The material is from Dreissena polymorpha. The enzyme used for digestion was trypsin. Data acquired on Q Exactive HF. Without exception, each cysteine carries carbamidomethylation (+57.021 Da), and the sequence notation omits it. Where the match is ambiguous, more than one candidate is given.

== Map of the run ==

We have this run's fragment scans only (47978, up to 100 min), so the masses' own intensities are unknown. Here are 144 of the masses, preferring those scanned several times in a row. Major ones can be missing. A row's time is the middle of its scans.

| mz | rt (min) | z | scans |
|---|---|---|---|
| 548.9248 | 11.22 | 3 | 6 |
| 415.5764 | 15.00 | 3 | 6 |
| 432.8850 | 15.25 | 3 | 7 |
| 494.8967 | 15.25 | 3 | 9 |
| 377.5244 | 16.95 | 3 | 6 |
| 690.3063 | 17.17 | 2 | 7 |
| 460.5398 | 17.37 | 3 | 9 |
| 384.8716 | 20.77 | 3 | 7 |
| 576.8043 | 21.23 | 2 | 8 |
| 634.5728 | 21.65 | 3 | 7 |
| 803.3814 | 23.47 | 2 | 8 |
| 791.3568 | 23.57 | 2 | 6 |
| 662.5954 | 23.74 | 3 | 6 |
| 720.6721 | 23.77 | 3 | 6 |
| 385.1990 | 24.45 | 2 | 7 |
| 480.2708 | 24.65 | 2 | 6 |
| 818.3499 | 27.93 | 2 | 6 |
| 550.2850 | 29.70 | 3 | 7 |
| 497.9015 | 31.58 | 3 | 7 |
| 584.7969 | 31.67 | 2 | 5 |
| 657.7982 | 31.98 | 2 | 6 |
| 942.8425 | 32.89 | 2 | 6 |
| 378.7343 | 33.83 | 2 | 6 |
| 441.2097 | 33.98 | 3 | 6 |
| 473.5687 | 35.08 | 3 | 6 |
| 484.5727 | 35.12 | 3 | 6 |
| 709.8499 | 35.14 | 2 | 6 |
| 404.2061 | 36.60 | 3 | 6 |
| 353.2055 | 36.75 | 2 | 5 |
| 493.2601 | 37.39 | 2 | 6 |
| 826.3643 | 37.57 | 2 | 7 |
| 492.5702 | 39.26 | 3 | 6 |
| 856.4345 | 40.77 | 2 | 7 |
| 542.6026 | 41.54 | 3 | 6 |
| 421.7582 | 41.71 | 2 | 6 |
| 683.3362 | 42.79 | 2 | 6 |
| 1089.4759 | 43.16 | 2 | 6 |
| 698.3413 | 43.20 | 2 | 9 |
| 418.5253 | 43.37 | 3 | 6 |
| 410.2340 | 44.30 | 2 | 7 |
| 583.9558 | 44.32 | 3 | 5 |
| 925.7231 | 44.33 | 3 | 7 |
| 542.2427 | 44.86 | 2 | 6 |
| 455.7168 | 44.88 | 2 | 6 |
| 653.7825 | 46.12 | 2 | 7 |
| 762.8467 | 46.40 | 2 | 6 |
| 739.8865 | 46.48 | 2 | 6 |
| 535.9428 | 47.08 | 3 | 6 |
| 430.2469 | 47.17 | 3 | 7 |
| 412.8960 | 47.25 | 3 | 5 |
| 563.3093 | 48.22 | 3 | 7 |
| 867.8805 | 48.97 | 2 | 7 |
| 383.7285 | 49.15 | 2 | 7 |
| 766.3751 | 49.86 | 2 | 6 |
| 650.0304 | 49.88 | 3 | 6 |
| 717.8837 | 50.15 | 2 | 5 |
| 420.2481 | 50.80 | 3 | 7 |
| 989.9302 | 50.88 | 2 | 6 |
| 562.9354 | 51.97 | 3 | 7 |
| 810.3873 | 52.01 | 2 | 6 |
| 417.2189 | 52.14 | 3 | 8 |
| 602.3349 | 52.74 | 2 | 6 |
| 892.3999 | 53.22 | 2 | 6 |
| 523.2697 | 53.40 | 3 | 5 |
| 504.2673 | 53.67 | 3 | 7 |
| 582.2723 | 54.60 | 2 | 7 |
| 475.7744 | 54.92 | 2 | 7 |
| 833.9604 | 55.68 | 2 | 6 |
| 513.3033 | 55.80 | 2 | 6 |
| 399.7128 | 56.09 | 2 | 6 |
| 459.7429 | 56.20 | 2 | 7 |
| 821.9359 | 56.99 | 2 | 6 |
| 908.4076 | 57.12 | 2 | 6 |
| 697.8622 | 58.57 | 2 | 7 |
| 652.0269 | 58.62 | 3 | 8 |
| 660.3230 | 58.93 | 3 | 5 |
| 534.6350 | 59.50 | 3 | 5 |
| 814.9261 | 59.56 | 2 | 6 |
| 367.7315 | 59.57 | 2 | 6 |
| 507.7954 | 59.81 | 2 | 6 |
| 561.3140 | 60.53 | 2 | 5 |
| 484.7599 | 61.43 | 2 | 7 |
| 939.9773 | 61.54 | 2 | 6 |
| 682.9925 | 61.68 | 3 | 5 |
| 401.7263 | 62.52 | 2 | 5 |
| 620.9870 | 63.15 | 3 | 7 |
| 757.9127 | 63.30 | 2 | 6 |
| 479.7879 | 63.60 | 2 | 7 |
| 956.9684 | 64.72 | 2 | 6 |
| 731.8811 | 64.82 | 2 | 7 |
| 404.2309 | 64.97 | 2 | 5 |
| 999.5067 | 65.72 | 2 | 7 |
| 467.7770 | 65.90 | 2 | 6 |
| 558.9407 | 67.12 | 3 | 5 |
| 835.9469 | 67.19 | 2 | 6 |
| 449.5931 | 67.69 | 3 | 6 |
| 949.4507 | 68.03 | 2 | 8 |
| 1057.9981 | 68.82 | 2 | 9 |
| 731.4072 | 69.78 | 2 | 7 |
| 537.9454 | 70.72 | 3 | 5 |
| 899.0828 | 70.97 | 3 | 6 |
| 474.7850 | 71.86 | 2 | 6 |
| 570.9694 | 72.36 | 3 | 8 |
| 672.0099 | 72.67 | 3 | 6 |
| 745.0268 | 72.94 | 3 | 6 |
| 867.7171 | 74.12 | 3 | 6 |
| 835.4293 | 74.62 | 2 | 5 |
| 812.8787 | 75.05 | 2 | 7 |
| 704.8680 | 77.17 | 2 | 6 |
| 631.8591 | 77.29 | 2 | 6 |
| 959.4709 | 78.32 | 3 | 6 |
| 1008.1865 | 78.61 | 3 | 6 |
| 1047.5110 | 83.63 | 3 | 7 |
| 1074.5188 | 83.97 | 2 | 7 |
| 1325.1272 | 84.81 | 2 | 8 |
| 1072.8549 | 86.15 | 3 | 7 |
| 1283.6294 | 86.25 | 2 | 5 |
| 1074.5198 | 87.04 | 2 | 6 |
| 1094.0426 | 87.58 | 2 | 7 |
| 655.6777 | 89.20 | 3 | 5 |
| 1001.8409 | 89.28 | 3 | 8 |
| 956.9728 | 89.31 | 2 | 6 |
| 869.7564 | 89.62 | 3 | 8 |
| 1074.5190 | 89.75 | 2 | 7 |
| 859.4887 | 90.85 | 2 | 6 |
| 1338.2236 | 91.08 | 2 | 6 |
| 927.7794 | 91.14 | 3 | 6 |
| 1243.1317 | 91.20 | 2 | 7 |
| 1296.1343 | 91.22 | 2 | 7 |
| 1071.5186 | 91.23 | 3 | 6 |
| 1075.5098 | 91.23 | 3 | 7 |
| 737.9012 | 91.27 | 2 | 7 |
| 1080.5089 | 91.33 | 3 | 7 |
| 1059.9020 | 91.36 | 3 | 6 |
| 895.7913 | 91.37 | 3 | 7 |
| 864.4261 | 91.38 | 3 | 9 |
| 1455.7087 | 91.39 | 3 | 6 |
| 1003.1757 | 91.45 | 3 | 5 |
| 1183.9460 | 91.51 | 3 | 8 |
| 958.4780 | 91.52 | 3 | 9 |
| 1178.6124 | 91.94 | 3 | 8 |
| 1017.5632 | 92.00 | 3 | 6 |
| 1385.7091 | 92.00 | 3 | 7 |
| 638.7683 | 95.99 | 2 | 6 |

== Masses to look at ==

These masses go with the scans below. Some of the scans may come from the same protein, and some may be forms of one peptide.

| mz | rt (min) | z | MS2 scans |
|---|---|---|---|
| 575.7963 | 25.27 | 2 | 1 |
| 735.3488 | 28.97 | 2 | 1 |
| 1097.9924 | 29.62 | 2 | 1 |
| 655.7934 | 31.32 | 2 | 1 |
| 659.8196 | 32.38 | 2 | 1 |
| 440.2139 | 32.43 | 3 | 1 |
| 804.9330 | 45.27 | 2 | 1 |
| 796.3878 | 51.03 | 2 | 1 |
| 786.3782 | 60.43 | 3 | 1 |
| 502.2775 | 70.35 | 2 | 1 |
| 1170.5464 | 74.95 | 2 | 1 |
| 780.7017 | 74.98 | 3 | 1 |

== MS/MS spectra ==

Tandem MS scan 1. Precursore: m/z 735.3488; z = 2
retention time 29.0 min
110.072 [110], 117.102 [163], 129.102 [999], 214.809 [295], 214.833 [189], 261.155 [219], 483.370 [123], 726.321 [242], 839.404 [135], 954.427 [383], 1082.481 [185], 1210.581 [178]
Ions assigned: {"y1-H2O": 129.102, "y9": 954.427, "y7": 726.321, "y2": 261.155, "y10": 1082.481, "y11": 1210.581, "y8": 839.404}
Proposed sequence: VCKQDLGGGYMNK
Assignment confidence: 99%
From: Sema domain-containing protein (DPMN_105722, A0A9D4K3P0)

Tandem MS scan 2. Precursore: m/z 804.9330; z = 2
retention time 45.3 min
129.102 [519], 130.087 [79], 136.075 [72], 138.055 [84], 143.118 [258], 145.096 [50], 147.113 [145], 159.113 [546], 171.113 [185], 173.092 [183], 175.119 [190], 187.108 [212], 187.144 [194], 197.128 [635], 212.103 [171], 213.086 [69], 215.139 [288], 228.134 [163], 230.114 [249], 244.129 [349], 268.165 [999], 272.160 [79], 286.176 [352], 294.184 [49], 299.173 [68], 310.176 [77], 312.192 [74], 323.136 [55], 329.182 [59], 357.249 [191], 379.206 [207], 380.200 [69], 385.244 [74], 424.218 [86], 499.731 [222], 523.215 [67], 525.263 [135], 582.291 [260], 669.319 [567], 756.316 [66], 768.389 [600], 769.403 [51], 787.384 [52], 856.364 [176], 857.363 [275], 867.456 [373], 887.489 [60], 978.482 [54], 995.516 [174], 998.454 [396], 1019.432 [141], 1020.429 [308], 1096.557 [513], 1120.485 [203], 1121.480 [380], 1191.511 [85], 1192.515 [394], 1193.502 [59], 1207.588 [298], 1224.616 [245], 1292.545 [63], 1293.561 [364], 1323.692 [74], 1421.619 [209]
Ions assigned: {"b3-H2O": 268.165, "b2-H2O": 197.128, "y7": 768.389, "y6": 669.319, "y1-H2O": 129.102, "y10": 1096.557, "y8": 867.456, "b3": 286.176, "y11-NH3": 1207.588, "b2": 215.139, "y5": 582.291, "internal-AV-CO": 143.118, "internal-QT": 230.114, "y11": 1224.616, "a2": 187.144, "a4": 357.249, "internal-AV": 171.113, "internal-TA": 173.092, "y9": 995.516, "internal-QT-H2O": 212.103, "internal-VQ": 228.134, "y1": 147.113, "y4": 525.263, "y3": 424.218, "y1-NH3": 130.087, "internal-TAV": 272.160, "y2": 310.176, "b4": 385.244, "y12": 1323.692, "Y immonium": 136.075, "internal-AVQ": 299.173, "internal-VQT": 329.182, "y9-NH3": 978.482, "internal-TA-CO": 145.096}
Proposed sequence: ITAVQTQVVSGTNYK
Assignment confidence: 99%
From: Cystatin domain-containing protein (DPMN_095017, A0A9D4L8G9)
Looks chimeric with: SVGATATYTCSEGFR, 2+, precursor 803.86. Ions: y1 175.119, b2 187.108, b3 244.129, y3 379.206, y7 856.364, y10 1191.511

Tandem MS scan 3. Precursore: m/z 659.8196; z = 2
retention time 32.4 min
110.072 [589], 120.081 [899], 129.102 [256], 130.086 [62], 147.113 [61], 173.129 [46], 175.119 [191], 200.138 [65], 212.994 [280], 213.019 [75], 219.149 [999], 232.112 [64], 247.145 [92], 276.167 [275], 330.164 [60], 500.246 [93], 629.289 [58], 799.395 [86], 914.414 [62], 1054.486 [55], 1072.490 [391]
Ions assigned: {"a2": 219.149, "F immonium": 120.081, "H immonium": 110.072, "y10": 1072.490, "y1-H2O": 129.102, "y4": 500.246, "b2": 247.145, "y7": 799.395, "y8": 914.414, "y1-NH3": 130.086, "y1": 147.113, "y5": 629.289, "y10-H2O": 1054.486}
Proposed sequence: FVGTDGIEHTDK
Assignment confidence: 99%
From: Sema domain-containing protein (DPMN_105722, A0A9D4K3P0)

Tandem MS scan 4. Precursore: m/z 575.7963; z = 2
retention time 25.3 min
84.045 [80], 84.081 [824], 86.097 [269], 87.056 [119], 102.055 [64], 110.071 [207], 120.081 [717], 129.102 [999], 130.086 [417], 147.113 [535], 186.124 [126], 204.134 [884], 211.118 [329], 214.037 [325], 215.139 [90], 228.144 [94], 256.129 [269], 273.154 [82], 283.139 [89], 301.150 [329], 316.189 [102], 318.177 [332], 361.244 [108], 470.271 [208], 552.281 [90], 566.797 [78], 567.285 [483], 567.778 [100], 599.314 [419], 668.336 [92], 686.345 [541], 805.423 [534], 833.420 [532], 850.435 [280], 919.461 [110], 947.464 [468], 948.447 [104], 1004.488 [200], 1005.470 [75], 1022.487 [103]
Ions assigned: {"y1-H2O": 129.102, "y2": 204.134, "K-NH3 immonium": 84.081, "F immonium": 120.081, "b6": 686.345, "y1": 147.113, "a7": 805.423, "b7": 833.420, "prec-NH3^2+": 567.285, "b8": 947.464, "b5": 599.314, "y1-NH3": 130.086, "y3": 318.177, "b2-NH3": 211.118, "y3-NH3": 301.150, "L/I immonium": 86.097, "b4": 470.271, "b9": 1004.488, "y2-H2O": 186.124, "N immonium": 87.056, "a8": 919.461, "b2": 228.144, "b6-H2O": 668.336, "y5": 552.281, "E-H2O immonium": 84.045, "prec-H2O^2+": 566.797, "E immonium": 102.055}
Proposed sequence: ARIEESFNGK
Assignment confidence: 99%
From: Sema domain-containing protein (DPMN_105722, A0A9D4K3P0)

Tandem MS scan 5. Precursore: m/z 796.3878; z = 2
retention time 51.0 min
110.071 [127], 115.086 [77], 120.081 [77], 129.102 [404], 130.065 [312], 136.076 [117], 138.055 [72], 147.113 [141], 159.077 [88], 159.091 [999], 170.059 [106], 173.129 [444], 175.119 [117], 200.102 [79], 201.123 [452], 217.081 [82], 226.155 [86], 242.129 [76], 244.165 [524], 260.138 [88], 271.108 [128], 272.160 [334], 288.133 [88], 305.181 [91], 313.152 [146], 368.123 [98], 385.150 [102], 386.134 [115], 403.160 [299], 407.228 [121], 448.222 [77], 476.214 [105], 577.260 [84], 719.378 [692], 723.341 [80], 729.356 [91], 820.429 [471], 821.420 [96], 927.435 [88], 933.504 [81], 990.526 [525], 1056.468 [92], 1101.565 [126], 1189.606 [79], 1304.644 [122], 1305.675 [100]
Ions assigned: {"W immonium": 159.091, "y6": 719.378, "y9": 990.526, "y2": 244.165, "y7": 820.429, "y1-H2O": 129.102, "internal-GIT": 272.160, "b3": 403.160, "internal-TPN": 313.152, "y1": 147.113, "y10-NH3": 1101.565, "y12": 1304.644, "y3": 407.228, "Y immonium": 136.076, "internal-PNTY": 476.214, "b3-H2O": 385.150, "a2": 260.138, "b2": 288.133, "y2-H2O": 226.155, "internal-TD": 217.081, "y8": 933.504, "internal-AQ": 200.102, "y11": 1189.606}
Proposed sequence: WTDAQGITPNTYPK
Assignment confidence: 99%
From: Uncharacterized protein (DPMN_025763, A0A9D4LS31)

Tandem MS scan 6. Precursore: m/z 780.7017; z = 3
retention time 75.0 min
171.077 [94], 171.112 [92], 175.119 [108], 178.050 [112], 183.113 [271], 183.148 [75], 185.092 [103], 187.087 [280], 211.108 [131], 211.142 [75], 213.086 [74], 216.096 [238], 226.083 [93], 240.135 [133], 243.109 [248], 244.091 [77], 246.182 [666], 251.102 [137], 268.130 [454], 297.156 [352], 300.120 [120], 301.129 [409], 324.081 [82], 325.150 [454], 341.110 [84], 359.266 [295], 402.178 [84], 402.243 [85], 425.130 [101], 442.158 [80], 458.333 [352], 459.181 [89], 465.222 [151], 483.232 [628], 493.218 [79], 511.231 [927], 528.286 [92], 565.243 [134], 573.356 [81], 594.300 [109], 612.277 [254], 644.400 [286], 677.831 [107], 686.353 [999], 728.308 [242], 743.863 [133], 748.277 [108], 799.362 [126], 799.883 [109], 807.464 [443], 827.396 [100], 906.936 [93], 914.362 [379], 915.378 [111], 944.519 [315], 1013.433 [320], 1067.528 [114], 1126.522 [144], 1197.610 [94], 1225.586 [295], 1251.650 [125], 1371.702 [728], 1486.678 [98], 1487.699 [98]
Ions assigned: {"y12^2+": 686.353, "b5": 511.231, "y12": 1371.702, "y2": 246.182, "b4": 325.150, "b3": 268.130, "y7": 807.464, "internal-HY": 301.129, "a4": 297.156, "y4": 458.333, "y8": 944.519, "y3": 359.266, "y6": 644.400, "a2": 183.113, "b6": 612.277, "internal-NQ": 243.109, "internal-TN": 216.096, "b3-NH3": 251.102, "y13^2+": 743.863, "a3": 240.135, "b2": 211.108, "internal-DPS": 300.120, "y10^2+": 594.300, "y12-NH3^2+": 677.831, "internal-PS": 185.092, "y16-NH3^2+": 906.936, "y9-NH3^2+": 528.286, "internal-TNQD": 459.181, "internal-WTN": 402.178, "y5": 573.356, "b5-H2O": 493.218, "internal-DP": 213.086}
Proposed sequence: (-17.03)-QVGGWTNQDPSDQHYADVLVK
Assignment confidence: 99%
From: Cystatin domain-containing protein (DPMN_095017, A0A9D4L8G9)

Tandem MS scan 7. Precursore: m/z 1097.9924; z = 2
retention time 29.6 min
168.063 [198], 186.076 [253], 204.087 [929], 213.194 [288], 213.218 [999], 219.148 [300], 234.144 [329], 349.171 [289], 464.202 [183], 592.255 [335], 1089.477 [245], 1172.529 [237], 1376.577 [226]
Ions assigned: {"y5": 592.255, "y2": 234.144, "a2": 219.148, "y3": 349.171, "prec-NH3^2+": 1089.477, "b11": 1172.529, "y12": 1376.577, "y4": 464.202}
Proposed sequence: FVGTDGIEHTDKSTDQDDSK
Assignment confidence: 90%
From: Sema domain-containing protein (DPMN_105722, A0A9D4K3P0)

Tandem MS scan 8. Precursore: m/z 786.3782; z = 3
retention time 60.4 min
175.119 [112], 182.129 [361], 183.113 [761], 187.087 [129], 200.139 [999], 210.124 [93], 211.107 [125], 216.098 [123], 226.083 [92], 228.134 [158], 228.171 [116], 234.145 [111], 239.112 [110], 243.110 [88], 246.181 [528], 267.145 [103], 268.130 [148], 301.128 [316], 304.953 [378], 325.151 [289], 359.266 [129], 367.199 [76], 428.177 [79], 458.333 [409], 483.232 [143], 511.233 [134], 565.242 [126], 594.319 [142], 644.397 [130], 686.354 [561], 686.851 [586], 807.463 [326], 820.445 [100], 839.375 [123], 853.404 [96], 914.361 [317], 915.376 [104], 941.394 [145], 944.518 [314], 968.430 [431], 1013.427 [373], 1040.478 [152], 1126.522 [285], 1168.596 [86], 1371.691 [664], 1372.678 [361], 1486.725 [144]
Against scan 6, this peptide measures about 17.03 Da heavier. Recurring here: scan 6's y2, y3, y4, y6, y7, y8, y12 and y12^2+. Moved by the same mass: that scan's b2 to 228.134.
Ions assigned: {"a2": 200.139, "y12": 1371.691, "y12^2+ isotope": 686.851, "y12^2+": 686.354, "y2": 246.181, "b9-H2O": 968.430, "y4": 458.333, "y7": 807.463, "internal-HY": 301.128, "y8": 944.518, "b4-NH3": 325.151, "b2": 228.134, "b3-NH3": 268.130, "b17-H2O^2+": 941.394, "y13": 1486.725, "b5-NH3": 511.233, "y6": 644.397, "y3": 359.266, "b2-NH3": 211.107, "internal-TN": 216.098, "y2-H2O": 228.171, "b3-H2O": 267.145, "b8-H2O": 853.404, "b2-H2O": 210.124, "internal-NQ": 243.110, "internal-QDPS": 428.177}
Proposed sequence: QVGGWTNQDPSDQHYADVLVK
Assignment confidence: 90%
From: Cystatin domain-containing protein (DPMN_095017, A0A9D4L8G9)

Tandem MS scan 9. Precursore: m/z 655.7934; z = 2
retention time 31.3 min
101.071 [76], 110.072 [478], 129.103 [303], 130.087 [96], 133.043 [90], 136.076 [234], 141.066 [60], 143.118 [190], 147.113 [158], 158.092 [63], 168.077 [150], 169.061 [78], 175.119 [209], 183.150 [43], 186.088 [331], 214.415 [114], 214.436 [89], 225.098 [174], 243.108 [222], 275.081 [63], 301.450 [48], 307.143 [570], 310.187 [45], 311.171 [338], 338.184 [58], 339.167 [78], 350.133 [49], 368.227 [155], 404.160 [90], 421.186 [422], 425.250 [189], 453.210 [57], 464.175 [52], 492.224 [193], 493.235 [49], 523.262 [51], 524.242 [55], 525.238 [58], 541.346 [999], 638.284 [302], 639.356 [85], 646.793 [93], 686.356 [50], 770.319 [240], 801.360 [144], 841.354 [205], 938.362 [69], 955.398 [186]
Ions assigned: {"y2": 307.143, "y3": 421.186, "b2": 186.088, "y1-H2O": 129.103, "b7-H2O": 638.284, "y6": 770.319, "Y immonium": 136.076, "b3": 243.108, "y7": 841.354, "y4": 492.224, "y8": 955.398, "b3-H2O": 225.098, "y1": 147.113, "b2-H2O": 168.077, "b8-H2O": 801.360, "y1-NH3": 130.087, "prec-H2O^2+": 646.793, "y3-NH3": 404.160, "C(cam) immonium": 133.043, "b2-NH3": 169.061, "b4-NH3": 339.167, "a1": 101.071, "y8-NH3": 938.362, "a2": 158.092, "internal-NC": 275.081, "b4-H2O": 338.184, "b5-NH3": 453.210, "b6-NH3": 524.242, "internal-NADY": 464.175, "b6-H2O": 523.262, "internal-ADY": 350.133}
Proposed sequence: QGGLNADYANCK
Assignment confidence: 99%
From: Cystatin domain-containing protein (DPMN_095017, A0A9D4L8G9)

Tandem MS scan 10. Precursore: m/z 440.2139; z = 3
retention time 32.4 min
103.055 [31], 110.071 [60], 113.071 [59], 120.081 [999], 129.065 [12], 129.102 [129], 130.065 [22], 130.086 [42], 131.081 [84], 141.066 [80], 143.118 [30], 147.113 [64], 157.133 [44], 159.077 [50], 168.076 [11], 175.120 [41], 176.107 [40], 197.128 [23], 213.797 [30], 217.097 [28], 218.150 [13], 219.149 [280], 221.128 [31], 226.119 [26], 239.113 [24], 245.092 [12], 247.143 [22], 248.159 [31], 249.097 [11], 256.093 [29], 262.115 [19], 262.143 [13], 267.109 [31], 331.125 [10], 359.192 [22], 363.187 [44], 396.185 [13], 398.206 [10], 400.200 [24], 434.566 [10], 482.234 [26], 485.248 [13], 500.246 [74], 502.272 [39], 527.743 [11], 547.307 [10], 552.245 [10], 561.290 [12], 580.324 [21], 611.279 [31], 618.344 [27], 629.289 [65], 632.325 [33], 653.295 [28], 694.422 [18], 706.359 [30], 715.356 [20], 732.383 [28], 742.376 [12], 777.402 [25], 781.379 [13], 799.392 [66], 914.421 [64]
The same neutral mass as scan 3, in a different charge state and at about the same time. Recurring here: scan 3's b2, y1, y4, y5, y7 and y8.
Ions assigned: {"F immonium": 120.081, "a2": 219.149, "y1-H2O": 129.102, "internal-GT-CO": 131.081, "internal-GT-H2O": 141.066, "y4": 500.246, "y7": 799.392, "y5": 629.289, "y8": 914.421, "y1": 147.113, "H immonium": 110.071, "internal-GT": 159.077, "y3": 363.187, "y1-NH3": 130.086, "y5-H2O": 611.279, "internal-EH": 267.109, "y4-H2O": 482.234, "y7^2+": 400.200, "internal-HT": 239.113, "b2": 247.143, "y7-H2O": 781.379, "y2": 262.143, "y6": 742.376, "y10-H2O^2+": 527.743, "internal-EH-H2O": 249.097, "internal-GTDG": 331.125}
Proposed sequence: FVGTDGIEHTDK
Assignment confidence: 99%
From: Sema domain-containing protein (DPMN_105722, A0A9D4K3P0)

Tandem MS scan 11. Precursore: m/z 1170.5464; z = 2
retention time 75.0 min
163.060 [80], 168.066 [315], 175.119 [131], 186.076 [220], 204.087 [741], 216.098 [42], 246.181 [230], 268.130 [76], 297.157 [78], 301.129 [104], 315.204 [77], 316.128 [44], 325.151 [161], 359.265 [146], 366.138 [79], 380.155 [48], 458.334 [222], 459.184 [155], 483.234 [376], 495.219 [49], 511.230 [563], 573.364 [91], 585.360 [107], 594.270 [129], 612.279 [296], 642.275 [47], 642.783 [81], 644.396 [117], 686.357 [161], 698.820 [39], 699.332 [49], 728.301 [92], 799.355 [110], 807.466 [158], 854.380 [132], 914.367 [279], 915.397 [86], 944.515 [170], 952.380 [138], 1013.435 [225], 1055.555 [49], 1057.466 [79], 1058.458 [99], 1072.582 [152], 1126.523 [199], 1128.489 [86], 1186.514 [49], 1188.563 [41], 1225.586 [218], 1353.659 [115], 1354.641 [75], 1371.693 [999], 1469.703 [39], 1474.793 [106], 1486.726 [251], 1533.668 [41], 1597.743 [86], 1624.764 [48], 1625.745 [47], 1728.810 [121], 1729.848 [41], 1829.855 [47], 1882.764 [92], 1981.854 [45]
Same neutral mass as scan 6, in a different charge state and at about the same time. The peaks in common include scan 6's y3, y4, y5, y6, y7, y8, y12 and y12^2+.
Ions assigned: {"y12": 1371.693, "b5": 511.230, "a5": 483.234, "b6": 612.279, "y13": 1486.726, "y2": 246.181, "y4": 458.334, "y8": 944.515, "b4": 325.151, "y12^2+": 686.357, "y7": 807.466, "internal-TNQD": 459.184, "y9": 1072.582, "y3": 359.265, "b9-NH3": 952.380, "b8": 854.380, "b6-H2O": 594.270, "y15": 1728.810, "y6": 644.396, "y12-H2O": 1353.659, "internal-HY": 301.129, "b17": 1882.764, "internal-PSDQHY": 728.301, "y5": 573.364, "y14-NH3": 1597.743, "a4": 297.157, "b3": 268.130, "y9-NH3": 1055.555, "y16": 1829.855, "b18": 1981.854, "internal-TN": 216.098, "y13-NH3": 1469.703}
Proposed sequence: (-17.03)-QVGGWTNQDPSDQHYADVLVK
Assignment confidence: 99%
From: Cystatin domain-containing protein (DPMN_095017, A0A9D4L8G9)

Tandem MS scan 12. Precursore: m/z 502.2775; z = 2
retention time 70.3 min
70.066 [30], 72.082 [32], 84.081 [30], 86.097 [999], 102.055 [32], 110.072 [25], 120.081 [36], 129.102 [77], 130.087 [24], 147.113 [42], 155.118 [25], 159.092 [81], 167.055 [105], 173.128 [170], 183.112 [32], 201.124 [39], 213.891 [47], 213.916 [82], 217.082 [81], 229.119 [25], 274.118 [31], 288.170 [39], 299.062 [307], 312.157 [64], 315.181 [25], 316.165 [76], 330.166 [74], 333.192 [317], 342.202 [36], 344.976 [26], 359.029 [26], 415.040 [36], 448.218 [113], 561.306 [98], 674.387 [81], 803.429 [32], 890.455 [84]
Ions assigned: {"L/I immonium": 86.097, "y2": 333.192, "a2": 173.128, "y3": 448.218, "y4": 561.306, "y7": 890.455, "internal-SE": 217.082, "y5": 674.387, "W immonium": 159.092, "y1-H2O": 129.102, "y2-NH3": 316.165, "b3": 330.166, "b3-H2O": 312.157, "y1": 147.113, "b2": 201.124, "internal-LLD": 342.202, "E immonium": 102.055, "b2-H2O": 183.112, "y6": 803.429, "K-NH3 immonium": 84.081, "internal-LD": 229.119, "y2-H2O": 315.181, "y1-NH3": 130.087}
Proposed sequence: LSELLDWK
Assignment confidence: 99%
From: Glycogen [starch] synthase (DPMN_010027, A0A9D4N0R5)

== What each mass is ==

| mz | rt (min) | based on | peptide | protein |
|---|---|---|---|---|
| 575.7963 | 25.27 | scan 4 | ARIEESFNGK | Sema domain-containing protein (A0A9D4K3P0) |
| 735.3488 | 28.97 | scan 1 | VCKQDLGGGYMNK | Sema domain-containing protein (A0A9D4K3P0) |
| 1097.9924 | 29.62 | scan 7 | FVGTDGIEHTDKSTDQDDSK | Sema domain-containing protein (A0A9D4K3P0) |
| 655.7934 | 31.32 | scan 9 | QGGLNADYANCK | Cystatin domain-containing protein (A0A9D4L8G9) |
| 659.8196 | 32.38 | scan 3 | FVGTDGIEHTDK | Sema domain-containing protein (A0A9D4K3P0) |
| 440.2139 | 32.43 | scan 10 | FVGTDGIEHTDK | Sema domain-containing protein (A0A9D4K3P0) |
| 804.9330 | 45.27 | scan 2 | ITAVQTQVVSGTNYK | Cystatin domain-containing protein (A0A9D4L8G9) |
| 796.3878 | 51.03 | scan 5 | WTDAQGITPNTYPK | Uncharacterized protein (A0A9D4LS31) |
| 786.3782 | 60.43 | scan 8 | QVGGWTNQDPSDQHYADVLVK | Cystatin domain-containing protein (A0A9D4L8G9) |
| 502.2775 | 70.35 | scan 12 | LSELLDWK | Glycogen [starch] synthase (A0A9D4N0R5) |
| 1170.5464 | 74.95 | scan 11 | (-17.03)-QVGGWTNQDPSDQHYADVLVK | Cystatin domain-containing protein (A0A9D4L8G9) |
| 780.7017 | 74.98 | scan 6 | (-17.03)-QVGGWTNQDPSDQHYADVLVK | Cystatin domain-containing protein (A0A9D4L8G9) |

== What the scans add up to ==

- Scans 1, 3, 4, 7 and 10: 4 peptides of Sema domain-containing protein (DPMN_105722, A0A9D4K3P0). These scans cover residues 67-86, 133-145 and 203-212 of its 236 residues.
- Scans 2, 6, 8, 9 and 11: 3 peptides of Cystatin domain-containing protein (DPMN_095017, A0A9D4L8G9). These scans cover residues 201-221 and 225-251 of its 446 residues.